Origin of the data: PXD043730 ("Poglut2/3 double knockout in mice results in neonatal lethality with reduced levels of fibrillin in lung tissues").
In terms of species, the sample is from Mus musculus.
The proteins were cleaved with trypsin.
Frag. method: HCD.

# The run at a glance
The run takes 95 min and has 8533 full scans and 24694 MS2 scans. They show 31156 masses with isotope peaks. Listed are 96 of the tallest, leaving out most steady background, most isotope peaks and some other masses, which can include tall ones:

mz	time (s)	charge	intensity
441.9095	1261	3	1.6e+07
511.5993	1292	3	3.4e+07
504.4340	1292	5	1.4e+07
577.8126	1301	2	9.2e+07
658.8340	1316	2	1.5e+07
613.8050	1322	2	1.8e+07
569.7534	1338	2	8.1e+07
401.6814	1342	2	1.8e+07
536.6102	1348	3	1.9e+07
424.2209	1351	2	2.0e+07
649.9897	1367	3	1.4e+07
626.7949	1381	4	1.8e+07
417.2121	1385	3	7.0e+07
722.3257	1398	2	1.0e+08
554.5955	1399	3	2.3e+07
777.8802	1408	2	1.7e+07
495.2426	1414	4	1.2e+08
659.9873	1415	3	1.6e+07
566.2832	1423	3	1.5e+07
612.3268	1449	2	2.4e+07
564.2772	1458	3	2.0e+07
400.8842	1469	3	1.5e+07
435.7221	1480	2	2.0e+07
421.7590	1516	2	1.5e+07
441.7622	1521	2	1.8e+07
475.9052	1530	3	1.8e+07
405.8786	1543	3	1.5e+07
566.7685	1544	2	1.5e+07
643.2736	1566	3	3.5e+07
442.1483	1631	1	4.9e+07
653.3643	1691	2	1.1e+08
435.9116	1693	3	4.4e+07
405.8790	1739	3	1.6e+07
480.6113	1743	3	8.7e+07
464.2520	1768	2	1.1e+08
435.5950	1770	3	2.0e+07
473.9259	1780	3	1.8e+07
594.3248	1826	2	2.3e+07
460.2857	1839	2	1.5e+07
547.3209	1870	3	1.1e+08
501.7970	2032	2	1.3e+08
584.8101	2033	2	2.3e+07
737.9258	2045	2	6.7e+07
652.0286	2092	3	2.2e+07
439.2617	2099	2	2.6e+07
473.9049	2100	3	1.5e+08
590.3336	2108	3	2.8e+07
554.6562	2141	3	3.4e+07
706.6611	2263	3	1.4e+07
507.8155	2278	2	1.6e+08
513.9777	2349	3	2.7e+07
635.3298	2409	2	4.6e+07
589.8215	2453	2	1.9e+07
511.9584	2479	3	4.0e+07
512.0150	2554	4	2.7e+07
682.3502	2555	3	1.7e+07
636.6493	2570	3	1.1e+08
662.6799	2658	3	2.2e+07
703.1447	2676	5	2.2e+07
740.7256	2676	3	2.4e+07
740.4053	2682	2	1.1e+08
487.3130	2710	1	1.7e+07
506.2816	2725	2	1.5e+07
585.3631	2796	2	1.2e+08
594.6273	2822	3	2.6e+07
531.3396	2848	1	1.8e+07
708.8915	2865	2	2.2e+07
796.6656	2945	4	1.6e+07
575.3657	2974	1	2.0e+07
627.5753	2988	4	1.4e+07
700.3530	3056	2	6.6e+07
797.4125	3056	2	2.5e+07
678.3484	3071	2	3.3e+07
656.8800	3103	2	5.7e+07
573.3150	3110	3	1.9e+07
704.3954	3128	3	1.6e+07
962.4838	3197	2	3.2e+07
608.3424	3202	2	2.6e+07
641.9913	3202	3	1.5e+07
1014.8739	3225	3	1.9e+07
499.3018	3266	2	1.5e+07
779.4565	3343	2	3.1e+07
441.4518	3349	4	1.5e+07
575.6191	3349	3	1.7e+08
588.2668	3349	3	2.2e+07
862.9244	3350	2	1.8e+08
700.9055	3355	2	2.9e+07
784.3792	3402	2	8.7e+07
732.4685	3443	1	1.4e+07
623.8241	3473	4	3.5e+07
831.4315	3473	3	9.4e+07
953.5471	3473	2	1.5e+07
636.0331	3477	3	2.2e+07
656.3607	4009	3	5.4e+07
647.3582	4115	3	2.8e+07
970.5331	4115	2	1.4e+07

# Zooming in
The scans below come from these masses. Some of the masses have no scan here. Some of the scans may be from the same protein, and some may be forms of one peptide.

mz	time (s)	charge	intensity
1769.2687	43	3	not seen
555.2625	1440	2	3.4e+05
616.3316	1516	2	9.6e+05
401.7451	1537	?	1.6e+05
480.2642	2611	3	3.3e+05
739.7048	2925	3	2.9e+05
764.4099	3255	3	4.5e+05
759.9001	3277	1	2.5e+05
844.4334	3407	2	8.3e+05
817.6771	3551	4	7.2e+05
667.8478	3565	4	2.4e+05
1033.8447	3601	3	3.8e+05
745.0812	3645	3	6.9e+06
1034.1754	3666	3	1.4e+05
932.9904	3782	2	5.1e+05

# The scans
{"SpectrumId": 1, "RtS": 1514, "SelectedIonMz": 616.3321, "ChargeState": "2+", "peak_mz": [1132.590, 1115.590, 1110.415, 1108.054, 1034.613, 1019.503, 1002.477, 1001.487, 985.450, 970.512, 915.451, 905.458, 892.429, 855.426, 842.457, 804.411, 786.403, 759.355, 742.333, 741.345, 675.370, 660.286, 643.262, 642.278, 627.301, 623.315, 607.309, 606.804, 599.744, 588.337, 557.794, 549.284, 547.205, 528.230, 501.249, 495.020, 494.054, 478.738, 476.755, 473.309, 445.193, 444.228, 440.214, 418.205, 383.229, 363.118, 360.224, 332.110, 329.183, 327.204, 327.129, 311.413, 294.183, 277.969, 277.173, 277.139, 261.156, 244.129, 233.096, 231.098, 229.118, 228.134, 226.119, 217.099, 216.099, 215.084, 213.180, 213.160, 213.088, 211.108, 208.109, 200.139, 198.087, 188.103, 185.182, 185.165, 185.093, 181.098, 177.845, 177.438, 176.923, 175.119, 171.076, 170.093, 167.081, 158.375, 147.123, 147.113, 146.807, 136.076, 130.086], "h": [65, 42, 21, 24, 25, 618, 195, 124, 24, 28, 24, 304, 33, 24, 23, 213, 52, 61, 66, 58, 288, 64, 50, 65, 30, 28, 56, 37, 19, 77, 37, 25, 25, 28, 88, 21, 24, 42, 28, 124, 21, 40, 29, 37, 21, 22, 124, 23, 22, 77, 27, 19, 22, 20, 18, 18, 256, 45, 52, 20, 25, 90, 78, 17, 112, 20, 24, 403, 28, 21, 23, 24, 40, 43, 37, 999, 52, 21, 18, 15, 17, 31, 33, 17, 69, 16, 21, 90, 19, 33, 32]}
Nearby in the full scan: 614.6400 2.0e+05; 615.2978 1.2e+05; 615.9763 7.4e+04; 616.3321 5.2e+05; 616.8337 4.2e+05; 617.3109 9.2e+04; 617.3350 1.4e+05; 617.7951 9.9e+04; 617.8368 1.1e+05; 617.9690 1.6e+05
Annotated peaks:
- 147.113: y1
- 261.156: y2
- 360.224: y3
- 473.309: y4
- 588.337: y5
- 675.370: y6
- 804.411: y7
- 905.458: y8
- 1019.503: y9
- 1132.590: y10
- 213.160: b2
- 327.204: b3
- 759.355: b7
- 130.086: y1-NH3
- 244.129: y2-NH3
- 329.183: y6-H2O^2
- 786.403: y7-H2O
- 444.228: y8-H2O^2
- 1001.487: y9-H2O
- 1002.477: y9-NH3
- 501.249: y9-H2O^2
- 557.794: y10-H2O^2
- 627.301: b6-NH3
- 741.345: b7-H2O
- 742.333: b7-NH3
- 185.165: a2
- 188.103: internal NT-CO
- 198.087: internal NT-H2O
- 200.139: internal LN-CO
- 213.088: internal TE-H2O
- 216.099: internal NT
- 228.134: internal LN
- 229.118: internal DL
- 231.098: internal TE
- 332.110: internal ESD
- 445.193: internal ESDL
Call: VLNTESDLVNK
Match confidence: 99%

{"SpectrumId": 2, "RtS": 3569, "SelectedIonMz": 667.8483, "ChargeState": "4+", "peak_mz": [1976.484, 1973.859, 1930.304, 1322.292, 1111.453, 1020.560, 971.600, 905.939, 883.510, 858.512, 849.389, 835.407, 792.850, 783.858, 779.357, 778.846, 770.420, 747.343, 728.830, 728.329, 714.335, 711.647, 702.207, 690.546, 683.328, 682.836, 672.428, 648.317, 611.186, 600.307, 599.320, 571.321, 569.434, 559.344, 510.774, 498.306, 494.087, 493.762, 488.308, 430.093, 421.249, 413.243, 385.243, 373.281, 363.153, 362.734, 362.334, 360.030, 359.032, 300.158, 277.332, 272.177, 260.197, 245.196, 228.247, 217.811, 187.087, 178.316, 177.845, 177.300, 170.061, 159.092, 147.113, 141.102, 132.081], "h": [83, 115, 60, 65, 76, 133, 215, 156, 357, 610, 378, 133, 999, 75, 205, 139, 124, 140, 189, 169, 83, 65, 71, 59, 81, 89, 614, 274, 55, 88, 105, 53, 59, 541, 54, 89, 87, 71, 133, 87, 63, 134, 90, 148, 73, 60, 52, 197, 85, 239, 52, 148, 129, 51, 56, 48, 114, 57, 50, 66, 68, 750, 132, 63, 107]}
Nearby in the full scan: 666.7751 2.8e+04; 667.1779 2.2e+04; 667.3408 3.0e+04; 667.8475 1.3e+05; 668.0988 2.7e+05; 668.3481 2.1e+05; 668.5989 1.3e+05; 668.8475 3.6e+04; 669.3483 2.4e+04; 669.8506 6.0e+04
Annotated peaks:
- 147.113: y1
- 260.197: y2
- 373.281: y3
- 488.308: y4
- 559.344: y5
- 672.428: y6
- 858.512: y7
- 971.600: y8
- 498.306: b4
- 770.420: b7
- 883.510: b8
- 1020.560: b9
- 510.774: b9^2
- 648.317: b11^2
- 728.329: b12^2
- 792.850: b13^2
- 849.389: b14^2
- 905.939: b15^2
- 421.249: y7-NH3^2
- 783.858: b13-H2O^2
- 300.158: internal LAD
- 413.243: internal LADL
- 159.092: imm W
- 728.830: b12^2 13C
Call: LRLDSNALHC[Carbamidomethyl]DC[Carbamidomethyl]EILWLADLLK
Match confidence: 99%

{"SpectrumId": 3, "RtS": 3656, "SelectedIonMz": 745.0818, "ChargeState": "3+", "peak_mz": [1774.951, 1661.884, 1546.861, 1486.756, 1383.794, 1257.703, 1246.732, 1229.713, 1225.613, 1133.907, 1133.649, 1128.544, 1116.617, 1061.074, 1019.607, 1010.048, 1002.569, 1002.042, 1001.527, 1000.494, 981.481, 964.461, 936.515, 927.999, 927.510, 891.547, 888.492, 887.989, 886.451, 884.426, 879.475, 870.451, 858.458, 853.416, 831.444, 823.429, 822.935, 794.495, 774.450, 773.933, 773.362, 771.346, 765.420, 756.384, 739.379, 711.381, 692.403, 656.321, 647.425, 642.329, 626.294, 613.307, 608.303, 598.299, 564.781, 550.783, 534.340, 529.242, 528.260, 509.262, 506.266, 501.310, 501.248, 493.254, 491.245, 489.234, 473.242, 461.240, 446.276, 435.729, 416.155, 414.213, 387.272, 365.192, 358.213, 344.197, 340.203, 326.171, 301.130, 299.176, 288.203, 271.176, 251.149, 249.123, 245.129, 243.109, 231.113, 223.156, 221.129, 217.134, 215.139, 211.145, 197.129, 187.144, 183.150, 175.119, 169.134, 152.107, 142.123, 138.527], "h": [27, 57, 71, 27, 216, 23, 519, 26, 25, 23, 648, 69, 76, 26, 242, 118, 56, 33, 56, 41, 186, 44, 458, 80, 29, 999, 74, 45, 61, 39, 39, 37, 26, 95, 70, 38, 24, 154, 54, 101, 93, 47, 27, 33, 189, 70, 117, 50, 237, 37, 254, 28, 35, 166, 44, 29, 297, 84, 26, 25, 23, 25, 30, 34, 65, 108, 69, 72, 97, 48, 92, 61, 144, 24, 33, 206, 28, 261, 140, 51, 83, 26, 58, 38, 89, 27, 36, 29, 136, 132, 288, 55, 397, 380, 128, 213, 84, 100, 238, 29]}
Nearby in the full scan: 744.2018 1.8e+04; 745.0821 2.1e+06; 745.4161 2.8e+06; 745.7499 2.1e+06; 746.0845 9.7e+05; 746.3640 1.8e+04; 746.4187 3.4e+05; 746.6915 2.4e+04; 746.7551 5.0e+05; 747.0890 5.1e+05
Annotated peaks:
- 175.119: y1
- 288.203: y2
- 387.272: y3
- 534.340: y4
- 647.425: y5
- 794.495: y6
- 891.547: y7
- 446.276: y7^2
- 1019.607: y8
- 1133.649: y9
- 1246.732: y10
- 1383.794: y11
- 692.403: y11^2
- 1546.861: y12
- 773.933: y12^2
- 1661.884: y13
- 831.444: y13^2
- 887.989: y14^2
- 936.515: y15^2
- 1010.048: y16^2
- 215.139: b2
- 271.176: y2-NH3
- 1116.617: y9-NH3
- 1229.713: y10-NH3
- 765.420: y12-NH3^2
- 822.935: y13-NH3^2
- 879.475: y14-NH3^2
- 927.510: y15-H2O^2
- 927.999: y15-NH3^2
- 1001.527: y16-NH3^2
- 197.129: b2-H2O
- 344.197: b3-H2O
- 187.144: a2
- 183.150: internal PL-CO
- 211.145: internal PL
- 217.134: internal FP-CO
- 221.129: internal TF-CO
- 223.156: internal HL-CO
- 231.113: internal TF-H2O
- 243.109: internal NQ
- 245.129: internal FP
- 249.123: internal TF
- 251.149: internal HL
- 301.130: internal YH
- 326.171: internal PLD
- 358.213: internal FPL
- 365.192: internal HLN
- 414.213: internal YHL
- 416.155: internal DYH
- 473.242: internal FPLD
- 489.234: internal PLDY
- 493.254: internal HLNQ
- 528.260: internal YHLN
- 529.242: internal LDYH
- 626.294: internal PLDYH
- 739.379: internal PLDYHL
- 823.429: y13-NH3^2 13C
- 888.492: y14^2 13C
Call: LTFPLDYHLNQPFLFVLR
Match confidence: 70%
Close rivals: LTFPLDYHLNQPFIFVLR (25%)
The I/L forms fit the peaks equally well.

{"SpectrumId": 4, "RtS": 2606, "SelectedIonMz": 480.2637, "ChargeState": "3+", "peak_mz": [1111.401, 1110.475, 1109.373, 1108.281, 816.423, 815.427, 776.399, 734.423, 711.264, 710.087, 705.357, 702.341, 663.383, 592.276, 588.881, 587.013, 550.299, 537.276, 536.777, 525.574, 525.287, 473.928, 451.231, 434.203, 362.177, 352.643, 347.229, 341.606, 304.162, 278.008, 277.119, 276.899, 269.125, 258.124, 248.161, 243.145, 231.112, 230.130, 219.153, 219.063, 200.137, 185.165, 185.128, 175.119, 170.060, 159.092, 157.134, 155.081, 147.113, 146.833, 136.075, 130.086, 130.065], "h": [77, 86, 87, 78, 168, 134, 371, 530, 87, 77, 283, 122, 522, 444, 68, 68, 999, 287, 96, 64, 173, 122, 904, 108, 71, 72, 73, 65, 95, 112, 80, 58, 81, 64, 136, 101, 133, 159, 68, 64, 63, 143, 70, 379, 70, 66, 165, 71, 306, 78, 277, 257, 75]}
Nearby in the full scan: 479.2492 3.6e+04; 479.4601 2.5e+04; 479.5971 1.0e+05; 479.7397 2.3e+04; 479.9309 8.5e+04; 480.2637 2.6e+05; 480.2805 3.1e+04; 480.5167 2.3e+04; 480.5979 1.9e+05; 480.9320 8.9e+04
Annotated peaks:
- 175.119: y1
- 304.162: y2
- 451.231: y3
- 550.299: y4
- 663.383: y5
- 734.423: y6
- 243.145: b2
- 592.276: b5
- 705.357: b6
- 776.399: b7
- 434.203: y3-NH3
- 157.134: internal LA-CO
- 185.128: internal LA
- 277.119: internal FE
- 136.075: imm Y
Call: NKADYLALVFER
Match confidence: 99%

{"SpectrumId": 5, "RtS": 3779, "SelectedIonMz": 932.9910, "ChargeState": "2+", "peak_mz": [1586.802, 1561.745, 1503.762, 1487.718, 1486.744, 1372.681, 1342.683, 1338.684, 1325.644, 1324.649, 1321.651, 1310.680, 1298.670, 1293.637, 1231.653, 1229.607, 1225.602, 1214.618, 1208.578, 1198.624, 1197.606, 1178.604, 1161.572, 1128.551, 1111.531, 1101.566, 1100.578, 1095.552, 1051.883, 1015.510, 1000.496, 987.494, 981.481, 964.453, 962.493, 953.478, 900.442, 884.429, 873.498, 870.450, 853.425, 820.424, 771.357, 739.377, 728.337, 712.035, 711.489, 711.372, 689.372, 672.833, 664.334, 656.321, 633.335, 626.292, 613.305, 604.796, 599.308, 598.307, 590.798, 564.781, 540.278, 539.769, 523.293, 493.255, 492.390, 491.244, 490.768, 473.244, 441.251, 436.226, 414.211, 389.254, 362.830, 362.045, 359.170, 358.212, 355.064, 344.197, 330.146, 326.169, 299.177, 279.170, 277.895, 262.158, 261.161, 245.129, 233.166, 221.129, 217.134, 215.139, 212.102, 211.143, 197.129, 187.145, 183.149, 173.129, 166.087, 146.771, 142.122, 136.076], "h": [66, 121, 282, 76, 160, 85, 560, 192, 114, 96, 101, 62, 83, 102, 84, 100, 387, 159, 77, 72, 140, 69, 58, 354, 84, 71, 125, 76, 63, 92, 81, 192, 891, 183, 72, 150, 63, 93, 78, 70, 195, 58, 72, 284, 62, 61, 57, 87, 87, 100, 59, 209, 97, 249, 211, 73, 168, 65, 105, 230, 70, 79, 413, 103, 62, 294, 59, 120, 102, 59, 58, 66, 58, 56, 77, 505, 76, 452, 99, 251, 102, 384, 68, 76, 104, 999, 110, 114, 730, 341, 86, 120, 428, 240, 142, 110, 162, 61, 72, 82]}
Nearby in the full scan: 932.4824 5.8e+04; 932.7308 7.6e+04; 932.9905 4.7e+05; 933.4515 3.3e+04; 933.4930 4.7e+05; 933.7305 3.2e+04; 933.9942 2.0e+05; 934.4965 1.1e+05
Annotated peaks:
- 166.087: y1
- 279.170: y2
- 523.293: y4
- 1178.604: y9
- 1293.637: y10
- 1503.762: y12
- 215.139: b2
- 987.494: b8
- 1100.578: b9
- 1214.618: b10
- 1342.683: b11
- 1586.802: b13
- 261.161: y2-H2O
- 1161.572: y9-NH3
- 1486.744: y12-NH3
- 197.129: b2-H2O
- 344.197: b3-H2O
- 441.251: b4-H2O
- 1197.606: b10-NH3
- 599.308: b10-NH3^2
- 1325.644: b11-NH3
- 711.372: b12-H2O^2
- 187.145: a2
- 326.169: internal PLD
- 358.212: internal FPL
- 473.244: internal FPLD
- 493.255: internal HLNQ
- 626.292: internal PLDYH
- 739.377: internal PLDYHL
- 136.076: imm Y
Call: LTFPLDYHLNQPFLF
Match confidence: 65%
Close rivals: LTFPLDYHLNQPFIF (30%)
The I/L forms fit the peaks equally well.

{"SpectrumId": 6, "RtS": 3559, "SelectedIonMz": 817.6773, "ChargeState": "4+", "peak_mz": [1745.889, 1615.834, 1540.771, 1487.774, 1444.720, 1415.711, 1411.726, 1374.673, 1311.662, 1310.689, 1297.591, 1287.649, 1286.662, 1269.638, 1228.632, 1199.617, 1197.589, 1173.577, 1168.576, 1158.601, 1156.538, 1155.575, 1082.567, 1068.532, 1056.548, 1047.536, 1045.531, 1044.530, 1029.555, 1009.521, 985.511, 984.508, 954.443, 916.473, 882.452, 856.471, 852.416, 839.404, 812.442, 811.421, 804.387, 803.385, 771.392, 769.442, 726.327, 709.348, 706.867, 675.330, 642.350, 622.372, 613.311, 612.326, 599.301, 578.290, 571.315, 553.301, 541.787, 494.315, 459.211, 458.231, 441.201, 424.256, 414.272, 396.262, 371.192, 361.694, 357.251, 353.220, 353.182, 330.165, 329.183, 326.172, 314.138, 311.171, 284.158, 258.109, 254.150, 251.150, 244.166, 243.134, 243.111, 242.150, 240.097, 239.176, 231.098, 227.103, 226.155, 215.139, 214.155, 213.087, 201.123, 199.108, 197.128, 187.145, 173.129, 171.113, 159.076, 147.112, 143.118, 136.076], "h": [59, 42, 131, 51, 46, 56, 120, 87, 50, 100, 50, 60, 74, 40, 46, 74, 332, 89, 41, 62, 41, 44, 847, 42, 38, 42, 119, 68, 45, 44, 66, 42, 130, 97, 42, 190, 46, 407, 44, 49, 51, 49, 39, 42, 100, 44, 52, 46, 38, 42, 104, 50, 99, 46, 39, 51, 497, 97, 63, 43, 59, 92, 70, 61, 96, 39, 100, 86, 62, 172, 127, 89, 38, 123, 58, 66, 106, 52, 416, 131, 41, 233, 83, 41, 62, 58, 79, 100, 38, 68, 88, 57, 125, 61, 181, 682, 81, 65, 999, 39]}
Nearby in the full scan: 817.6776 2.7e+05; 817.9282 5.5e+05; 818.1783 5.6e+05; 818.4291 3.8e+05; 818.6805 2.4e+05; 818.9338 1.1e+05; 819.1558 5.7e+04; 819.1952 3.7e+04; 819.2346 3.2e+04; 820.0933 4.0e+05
Annotated peaks:
- 147.112: y1
- 244.166: y2
- 357.251: y3
- 494.315: y4
- 622.372: y5
- 769.442: y6
- 856.471: y7
- 985.511: y8
- 1082.567: y9
- 541.787: y9^2
- 1197.589: y10
- 599.301: y10^2
- 1310.689: y11
- 1411.726: y12
- 1540.771: y13
- 1228.632: y20^2
- 1009.521: y25^3
- 171.113: b2
- 242.150: b3
- 329.183: b4
- 571.315: b6
- 812.442: b8
- 226.155: y2-H2O
- 882.452: y15-H2O^2
- 311.171: b4-H2O
- 424.256: b5-H2O
- 553.301: b6-H2O
- 143.118: a2
- 214.155: a3
- 159.076: internal AS
- 173.129: internal SL-CO
- 187.145: internal TL-CO
- 197.128: internal TL-H2O
- 199.108: internal PE-CO
- 201.123: internal SL
- 213.087: internal DP
- 215.139: internal TL
- 227.103: internal PE
- 231.098: internal ET
- 240.097: internal EQ-H2O
- 243.111: internal NQ
- 243.134: internal LE
- 251.150: internal LH
- 258.109: internal EQ
- 314.138: internal PES
- 326.172: internal LDP
- 330.165: internal SLE
- 353.182: internal LEQ-H2O
- 371.192: internal LEQ
- 459.211: internal ETLD
- 726.327: internal PESFQH
- 136.076: imm Y
Call: GLASLEQLYLHFNQIETLDPESFQHLPK
Match confidence: 99%

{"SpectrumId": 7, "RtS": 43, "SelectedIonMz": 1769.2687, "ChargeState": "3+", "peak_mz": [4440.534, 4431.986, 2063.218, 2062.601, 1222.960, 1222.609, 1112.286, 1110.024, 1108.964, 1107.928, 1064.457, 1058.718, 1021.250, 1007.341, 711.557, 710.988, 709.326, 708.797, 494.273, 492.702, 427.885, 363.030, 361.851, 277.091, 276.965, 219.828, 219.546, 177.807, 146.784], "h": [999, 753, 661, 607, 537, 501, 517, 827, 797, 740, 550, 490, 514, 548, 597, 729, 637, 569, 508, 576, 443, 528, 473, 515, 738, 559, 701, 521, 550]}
Annotated peaks: none made
Call: unidentified

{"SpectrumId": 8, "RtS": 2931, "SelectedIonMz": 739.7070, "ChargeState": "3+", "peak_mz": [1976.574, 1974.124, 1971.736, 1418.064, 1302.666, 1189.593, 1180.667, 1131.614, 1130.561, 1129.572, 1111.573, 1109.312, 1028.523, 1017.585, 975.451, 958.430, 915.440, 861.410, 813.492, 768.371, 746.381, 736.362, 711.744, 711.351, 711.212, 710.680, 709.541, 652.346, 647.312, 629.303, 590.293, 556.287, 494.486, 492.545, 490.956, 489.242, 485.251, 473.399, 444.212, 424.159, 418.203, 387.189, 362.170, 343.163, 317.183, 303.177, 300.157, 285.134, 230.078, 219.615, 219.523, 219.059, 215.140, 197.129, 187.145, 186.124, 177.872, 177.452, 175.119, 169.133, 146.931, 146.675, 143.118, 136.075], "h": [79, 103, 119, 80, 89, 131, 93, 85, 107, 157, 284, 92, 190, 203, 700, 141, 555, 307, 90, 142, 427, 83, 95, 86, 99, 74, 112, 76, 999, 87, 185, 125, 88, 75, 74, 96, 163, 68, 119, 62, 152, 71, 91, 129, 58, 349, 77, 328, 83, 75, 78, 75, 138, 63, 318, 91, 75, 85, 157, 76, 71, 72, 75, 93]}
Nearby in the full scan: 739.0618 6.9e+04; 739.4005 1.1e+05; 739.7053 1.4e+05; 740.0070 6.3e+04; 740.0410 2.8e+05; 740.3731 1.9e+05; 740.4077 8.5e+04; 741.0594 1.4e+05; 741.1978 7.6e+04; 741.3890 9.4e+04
Annotated peaks:
- 175.119: y1
- 303.177: y3
- 418.203: y4
- 489.242: y5
- 590.293: y6
- 647.312: y7
- 746.381: y8
- 861.410: y9
- 975.451: y10
- 1189.593: y12
- 1302.666: y13
- 285.134: b2
- 485.251: b4
- 711.351: b6
- 768.371: b7
- 915.440: b8
- 1028.523: b9
- 1129.572: b10
- 736.362: b13^2
- 629.303: y7-H2O
- 958.430: y10-NH3
- 1111.573: b10-H2O
- 556.287: b10-H2O^2
- 187.145: internal LT-CO
- 197.129: internal LT-H2O
- 215.140: internal LT
- 230.078: internal ND
- 343.163: internal IND
- 444.212: internal TIND
Call: FHISPEGFLTINDVGTADAGR
Match confidence: 99%

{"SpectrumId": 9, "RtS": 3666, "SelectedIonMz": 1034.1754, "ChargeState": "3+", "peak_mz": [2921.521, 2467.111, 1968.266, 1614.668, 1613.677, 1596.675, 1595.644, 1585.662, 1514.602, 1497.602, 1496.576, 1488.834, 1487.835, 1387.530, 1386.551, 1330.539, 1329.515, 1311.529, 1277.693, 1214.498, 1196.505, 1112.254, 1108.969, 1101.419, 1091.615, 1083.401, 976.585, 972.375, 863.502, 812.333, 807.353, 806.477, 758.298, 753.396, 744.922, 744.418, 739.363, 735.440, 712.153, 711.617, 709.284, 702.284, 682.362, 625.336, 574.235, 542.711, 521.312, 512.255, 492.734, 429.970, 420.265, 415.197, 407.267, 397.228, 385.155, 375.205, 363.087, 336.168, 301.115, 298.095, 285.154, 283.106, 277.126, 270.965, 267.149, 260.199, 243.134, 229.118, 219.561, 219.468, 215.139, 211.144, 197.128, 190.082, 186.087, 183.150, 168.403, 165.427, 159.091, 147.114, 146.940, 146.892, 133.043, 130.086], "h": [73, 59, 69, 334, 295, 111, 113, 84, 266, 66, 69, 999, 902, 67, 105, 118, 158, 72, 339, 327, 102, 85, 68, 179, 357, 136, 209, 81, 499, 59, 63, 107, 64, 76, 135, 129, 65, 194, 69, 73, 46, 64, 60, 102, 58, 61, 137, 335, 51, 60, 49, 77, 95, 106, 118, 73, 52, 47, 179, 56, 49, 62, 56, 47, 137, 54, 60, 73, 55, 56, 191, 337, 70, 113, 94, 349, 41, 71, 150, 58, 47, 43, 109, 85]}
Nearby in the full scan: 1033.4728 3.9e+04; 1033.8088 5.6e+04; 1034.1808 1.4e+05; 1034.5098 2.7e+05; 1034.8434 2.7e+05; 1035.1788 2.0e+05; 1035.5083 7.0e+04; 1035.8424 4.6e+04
Annotated peaks:
- 147.114: y1
- 260.199: y2
- 407.267: y3
- 521.312: y4
- 735.440: y6
- 806.477: y7
- 863.502: y8
- 976.585: y9
- 1091.615: y10
- 1277.693: y11
- 1487.835: y13
- 744.418: y13^2
- 243.134: b2
- 972.375: b8
- 1101.419: b9
- 1214.498: b10
- 1329.515: b11
- 1386.551: b12
- 1514.602: b13
- 1613.677: b14
- 807.353: b14^2
- 2467.111: b22
- 130.086: y1-NH3
- 385.155: b3-H2O
- 1083.401: b9-H2O
- 1196.505: b10-H2O
- 1311.529: b11-H2O
- 1496.576: b13-H2O
- 1497.602: b13-NH3
- 1595.644: b14-H2O
- 215.139: a2
- 183.150: internal PL-CO
- 186.087: internal GQ
- 197.128: internal VP
- 211.144: internal PL
- 229.118: internal LN[Deamidated]
- 301.115: internal N[Deamidated]GQ
- 375.205: internal LNF
- 397.228: internal PLW
- 415.197: internal LWD
- 512.255: internal PLWD
- 625.336: internal PLWDL
- 682.362: internal PLWDLG
- 133.043: imm C(cam)
- 159.091: imm W
- 744.922: y13^2 13C
- 1488.834: y13 13C
- 1614.668: b14 13C
Call: ELC[Carbamidomethyl]SAC[Carbamidomethyl]HNELN[Deamidated]GQVPLWDLGATLNFLK
Match confidence: 99%

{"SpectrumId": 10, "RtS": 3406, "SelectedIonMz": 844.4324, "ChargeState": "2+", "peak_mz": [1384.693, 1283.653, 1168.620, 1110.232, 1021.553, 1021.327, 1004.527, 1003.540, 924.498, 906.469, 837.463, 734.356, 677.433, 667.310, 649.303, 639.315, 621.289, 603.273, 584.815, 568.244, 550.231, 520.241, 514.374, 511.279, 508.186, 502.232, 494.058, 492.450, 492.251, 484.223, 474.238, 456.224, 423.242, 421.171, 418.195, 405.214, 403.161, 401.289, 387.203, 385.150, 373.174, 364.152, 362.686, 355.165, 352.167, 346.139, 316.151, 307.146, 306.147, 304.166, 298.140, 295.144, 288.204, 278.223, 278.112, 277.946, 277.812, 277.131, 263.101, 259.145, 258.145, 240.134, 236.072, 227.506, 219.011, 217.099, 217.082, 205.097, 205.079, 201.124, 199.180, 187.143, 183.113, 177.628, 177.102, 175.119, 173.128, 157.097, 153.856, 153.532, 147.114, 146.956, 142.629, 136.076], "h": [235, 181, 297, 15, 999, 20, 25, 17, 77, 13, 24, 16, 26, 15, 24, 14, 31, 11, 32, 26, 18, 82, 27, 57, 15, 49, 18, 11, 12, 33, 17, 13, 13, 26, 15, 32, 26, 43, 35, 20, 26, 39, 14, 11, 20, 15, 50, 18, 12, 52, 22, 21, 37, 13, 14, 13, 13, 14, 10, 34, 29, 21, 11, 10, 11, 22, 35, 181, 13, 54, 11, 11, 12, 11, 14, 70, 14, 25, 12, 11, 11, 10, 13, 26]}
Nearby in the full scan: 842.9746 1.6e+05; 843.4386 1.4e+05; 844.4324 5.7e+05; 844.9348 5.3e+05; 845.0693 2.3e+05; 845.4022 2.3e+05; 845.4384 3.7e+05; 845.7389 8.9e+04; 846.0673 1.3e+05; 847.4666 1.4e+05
Annotated peaks:
- 175.119: y1
- 288.204: y2
- 401.289: y3
- 514.374: y4
- 677.433: y5
- 837.463: y6
- 924.498: y7
- 1021.553: y8
- 511.279: y8^2
- 1168.620: y9
- 584.815: y9^2
- 1283.653: y10
- 1384.693: y11
- 205.097: b2
- 304.166: b3
- 405.214: b4
- 520.241: b5
- 667.310: b6
- 1003.540: y8-H2O
- 1004.527: y8-NH3
- 387.203: b4-H2O
- 502.232: b5-H2O
- 649.303: b6-H2O
- 177.102: a2
- 639.315: a6
- 157.097: internal GV
- 173.128: internal VT-CO
- 183.113: internal VT-H2O
- 201.124: internal VT
- 217.082: internal TD
- 240.134: internal GVT-H2O
- 258.145: internal GVT
- 263.101: internal DF
- 298.140: internal VTD-H2O
- 316.151: internal VTD
- 346.139: internal TDF-H2O
- 364.152: internal TDF
- 373.174: internal GVTD
- 508.186: internal PSC[Carbamidomethyl]Y
- 734.356: internal PSC[Carbamidomethyl]YLL
- 136.076: imm Y
Call: FGVTDFPSC[Carbamidomethyl]YLLLR
Match confidence: 99%

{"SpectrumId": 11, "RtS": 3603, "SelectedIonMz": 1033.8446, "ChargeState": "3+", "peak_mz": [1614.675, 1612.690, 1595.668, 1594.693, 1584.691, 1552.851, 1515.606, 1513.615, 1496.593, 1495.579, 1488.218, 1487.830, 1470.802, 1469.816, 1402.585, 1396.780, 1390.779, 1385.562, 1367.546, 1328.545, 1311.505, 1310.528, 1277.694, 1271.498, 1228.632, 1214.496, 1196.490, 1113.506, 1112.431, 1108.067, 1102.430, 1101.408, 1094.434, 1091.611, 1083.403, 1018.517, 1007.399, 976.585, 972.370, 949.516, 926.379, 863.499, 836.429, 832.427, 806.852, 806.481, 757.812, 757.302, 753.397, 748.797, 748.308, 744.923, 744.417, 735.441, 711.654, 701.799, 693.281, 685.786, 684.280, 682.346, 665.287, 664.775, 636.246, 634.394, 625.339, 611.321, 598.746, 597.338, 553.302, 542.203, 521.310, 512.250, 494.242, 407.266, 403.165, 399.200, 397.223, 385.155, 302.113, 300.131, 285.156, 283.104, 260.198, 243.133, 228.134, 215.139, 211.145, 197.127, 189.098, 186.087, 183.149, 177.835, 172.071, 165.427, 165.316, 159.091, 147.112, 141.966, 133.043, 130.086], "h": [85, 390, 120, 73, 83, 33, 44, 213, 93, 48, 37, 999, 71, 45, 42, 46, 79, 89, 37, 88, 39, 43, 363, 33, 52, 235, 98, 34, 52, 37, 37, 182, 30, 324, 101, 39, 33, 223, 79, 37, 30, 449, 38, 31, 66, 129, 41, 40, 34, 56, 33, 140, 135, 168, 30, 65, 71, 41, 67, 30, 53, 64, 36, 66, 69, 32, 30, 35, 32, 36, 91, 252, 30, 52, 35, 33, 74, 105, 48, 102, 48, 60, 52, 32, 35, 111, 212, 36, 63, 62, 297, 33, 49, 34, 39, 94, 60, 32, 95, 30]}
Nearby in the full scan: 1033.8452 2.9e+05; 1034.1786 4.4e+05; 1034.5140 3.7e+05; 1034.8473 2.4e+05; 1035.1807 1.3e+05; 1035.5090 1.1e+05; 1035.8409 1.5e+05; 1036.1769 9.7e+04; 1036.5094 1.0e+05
Relative to scan 9, this peptide measures about 0.99 Da lighter. Shared peaks include that scan's y6, y7, y8, y9, y10, y11, y13 and y13^2. Shifted by that mass, divided by the ion's charge: that scan's b11 to 1328.545, b12 to 1385.562, b13 to 1513.615, b14 to 1612.690, b14^2 to 806.852.
Annotated peaks:
- 147.112: y1
- 260.198: y2
- 407.266: y3
- 521.310: y4
- 634.394: y5
- 735.441: y6
- 806.481: y7
- 863.499: y8
- 976.585: y9
- 1091.611: y10
- 1277.694: y11
- 1390.779: y12
- 1487.830: y13
- 744.417: y13^2
- 243.133: b2
- 403.165: b3
- 972.370: b8
- 1101.408: b9
- 1214.496: b10
- 1328.545: b11
- 664.775: b11^2
- 1385.562: b12
- 693.281: b12^2
- 1513.615: b13
- 1612.690: b14
- 806.852: b14^2
- 130.086: y1-NH3
- 1469.816: y13-H2O
- 1470.802: y13-NH3
- 385.155: b3-H2O
- 1083.403: b9-H2O
- 542.203: b9-H2O^2
- 1196.490: b10-H2O
- 598.746: b10-H2O^2
- 1310.528: b11-H2O
- 1311.505: b11-NH3
- 1367.546: b12-H2O
- 684.280: b12-H2O^2
- 1496.593: b13-NH3
- 748.308: b13-H2O^2
- 748.797: b13-NH3^2
- 1594.693: b14-H2O
- 1595.668: b14-NH3
- 215.139: a2
- 1584.691: a14
- 172.071: internal NG
- 183.149: internal PL-CO
- 186.087: internal GQ
- 197.127: internal VP
- 211.145: internal PL
- 228.134: internal LN
- 285.156: internal LNG
- 300.131: internal NGQ
- 302.113: internal WD
- 397.223: internal PLW
- 399.200: internal NGQV
- 512.250: internal PLWD
- 625.339: internal PLWDL
- 133.043: imm C(cam)
- 159.091: imm W
- 744.923: y13^2 13C
Call: ELC[Carbamidomethyl]SAC[Carbamidomethyl]HNELNGQVPLWDLGATLNFLK
Match confidence: 99%

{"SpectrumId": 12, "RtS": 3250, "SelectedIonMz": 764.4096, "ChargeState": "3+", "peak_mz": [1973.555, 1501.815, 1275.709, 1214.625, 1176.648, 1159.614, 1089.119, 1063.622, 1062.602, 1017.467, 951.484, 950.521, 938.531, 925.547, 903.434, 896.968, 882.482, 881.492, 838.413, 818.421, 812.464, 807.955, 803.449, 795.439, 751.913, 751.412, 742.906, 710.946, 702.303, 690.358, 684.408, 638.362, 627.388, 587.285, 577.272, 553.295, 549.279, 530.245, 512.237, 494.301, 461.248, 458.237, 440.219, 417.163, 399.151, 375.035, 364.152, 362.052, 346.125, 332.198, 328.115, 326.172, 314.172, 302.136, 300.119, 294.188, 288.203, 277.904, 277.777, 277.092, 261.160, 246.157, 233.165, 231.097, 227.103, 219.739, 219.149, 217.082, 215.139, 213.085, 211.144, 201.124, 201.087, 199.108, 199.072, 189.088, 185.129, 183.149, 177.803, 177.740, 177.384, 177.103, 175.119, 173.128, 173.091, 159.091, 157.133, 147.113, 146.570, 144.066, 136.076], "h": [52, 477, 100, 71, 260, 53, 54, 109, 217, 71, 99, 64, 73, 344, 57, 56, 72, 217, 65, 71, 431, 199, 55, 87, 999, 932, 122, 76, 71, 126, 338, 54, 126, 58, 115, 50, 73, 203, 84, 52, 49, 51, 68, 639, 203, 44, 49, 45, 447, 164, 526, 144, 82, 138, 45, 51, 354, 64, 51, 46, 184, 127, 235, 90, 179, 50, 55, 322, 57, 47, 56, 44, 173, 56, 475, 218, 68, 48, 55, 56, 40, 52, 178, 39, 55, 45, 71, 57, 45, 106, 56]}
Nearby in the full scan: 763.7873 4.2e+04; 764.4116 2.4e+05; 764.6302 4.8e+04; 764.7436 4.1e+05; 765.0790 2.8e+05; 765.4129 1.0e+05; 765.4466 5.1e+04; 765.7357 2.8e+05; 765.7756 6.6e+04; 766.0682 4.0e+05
Annotated peaks:
- 175.119: y1
- 288.203: y2
- 627.388: y5
- 684.408: y6
- 812.464: y7
- 925.547: y8
- 1062.602: y9
- 1176.648: y10
- 1275.709: y11
- 638.362: y11^2
- 1501.815: y13
- 751.412: y13^2
- 807.955: y14^2
- 881.492: y15^2
- 217.082: b2
- 346.125: b3
- 417.163: b4
- 530.245: b5
- 795.439: y7-NH3
- 1159.614: y10-NH3
- 199.072: b2-H2O
- 328.115: b3-H2O
- 399.151: b4-H2O
- 512.237: b5-H2O
- 189.088: a2
- 157.133: internal AL-CO
- 173.091: internal EA-CO
- 183.149: internal LP-CO
- 185.129: internal AL
- 199.108: internal PE-CO
- 201.087: internal EA
- 211.144: internal LP
- 213.085: internal TE-H2O
- 227.103: internal PE
- 231.097: internal TE
- 233.165: internal LF-CO
- 261.160: internal LF
- 302.136: internal TEA
- 314.172: internal EAL
- 326.172: internal PEV
- 332.198: internal ALF
- 577.272: internal PEVNH
- 690.358: internal PEVNHL
- 751.913: y13^2 13C
Call: DTEALFLPEVNHLQGPLELR
Match confidence: 99%

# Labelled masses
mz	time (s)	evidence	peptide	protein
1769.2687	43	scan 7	unknown	-
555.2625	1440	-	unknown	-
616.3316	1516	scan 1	VLNTESDLVNK	Qsox1
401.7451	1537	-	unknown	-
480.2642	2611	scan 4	NKADYLALVFER	Qsox1
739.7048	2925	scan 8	FHISPEGFLTINDVGTADAGR	Pxdn
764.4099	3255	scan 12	DTEALFLPEVNHLQGPLELR	Qsox1
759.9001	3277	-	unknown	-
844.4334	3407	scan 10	FGVTDFPSC[Carbamidomethyl]YLLLR	Qsox1
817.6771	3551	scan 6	GLASLEQLYLHFNQIETLDPESFQHLPK	Pxdn
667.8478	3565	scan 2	LRLDSNALHC[Carbamidomethyl]DC[Carbamidomethyl]EILWLADLLK	Pxdn
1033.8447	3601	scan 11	ELC[Carbamidomethyl]SAC[Carbamidomethyl]HNELNGQVPLWDLGATLNFLK	Qsox1
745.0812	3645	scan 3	LTFPLDYHLNQPFLFVLR (I or L uncertain)	Serpinf1
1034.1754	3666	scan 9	ELC[Carbamidomethyl]SAC[Carbamidomethyl]HNELN[Deamidated]GQVPLWDLGATLNFLK	Qsox1
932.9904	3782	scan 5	LTFPLDYHLNQPFLF (I or L uncertain)	Serpinf1

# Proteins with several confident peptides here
- Scans 1, 4, 9, 10, 11 and 12: 5 peptides of Sulfhydryl oxidase 1 (Qsox1, Q8BND5). These scans cover residues 186-197, 221-245, 510-536 and 651-670 of its 748 residues.
- Scans 2, 6 and 8: 3 peptides of Peroxidasin homolog (Pxdn, Q3UQ28). These scans cover residues 129-156, 184-205 and 568-588 of its 1475 residues.
- Scans 3 and 5: 2 peptides of Pigment epithelium-derived factor (Serpinf1, P97298). These scans cover residues 381-398 of its 417 residues.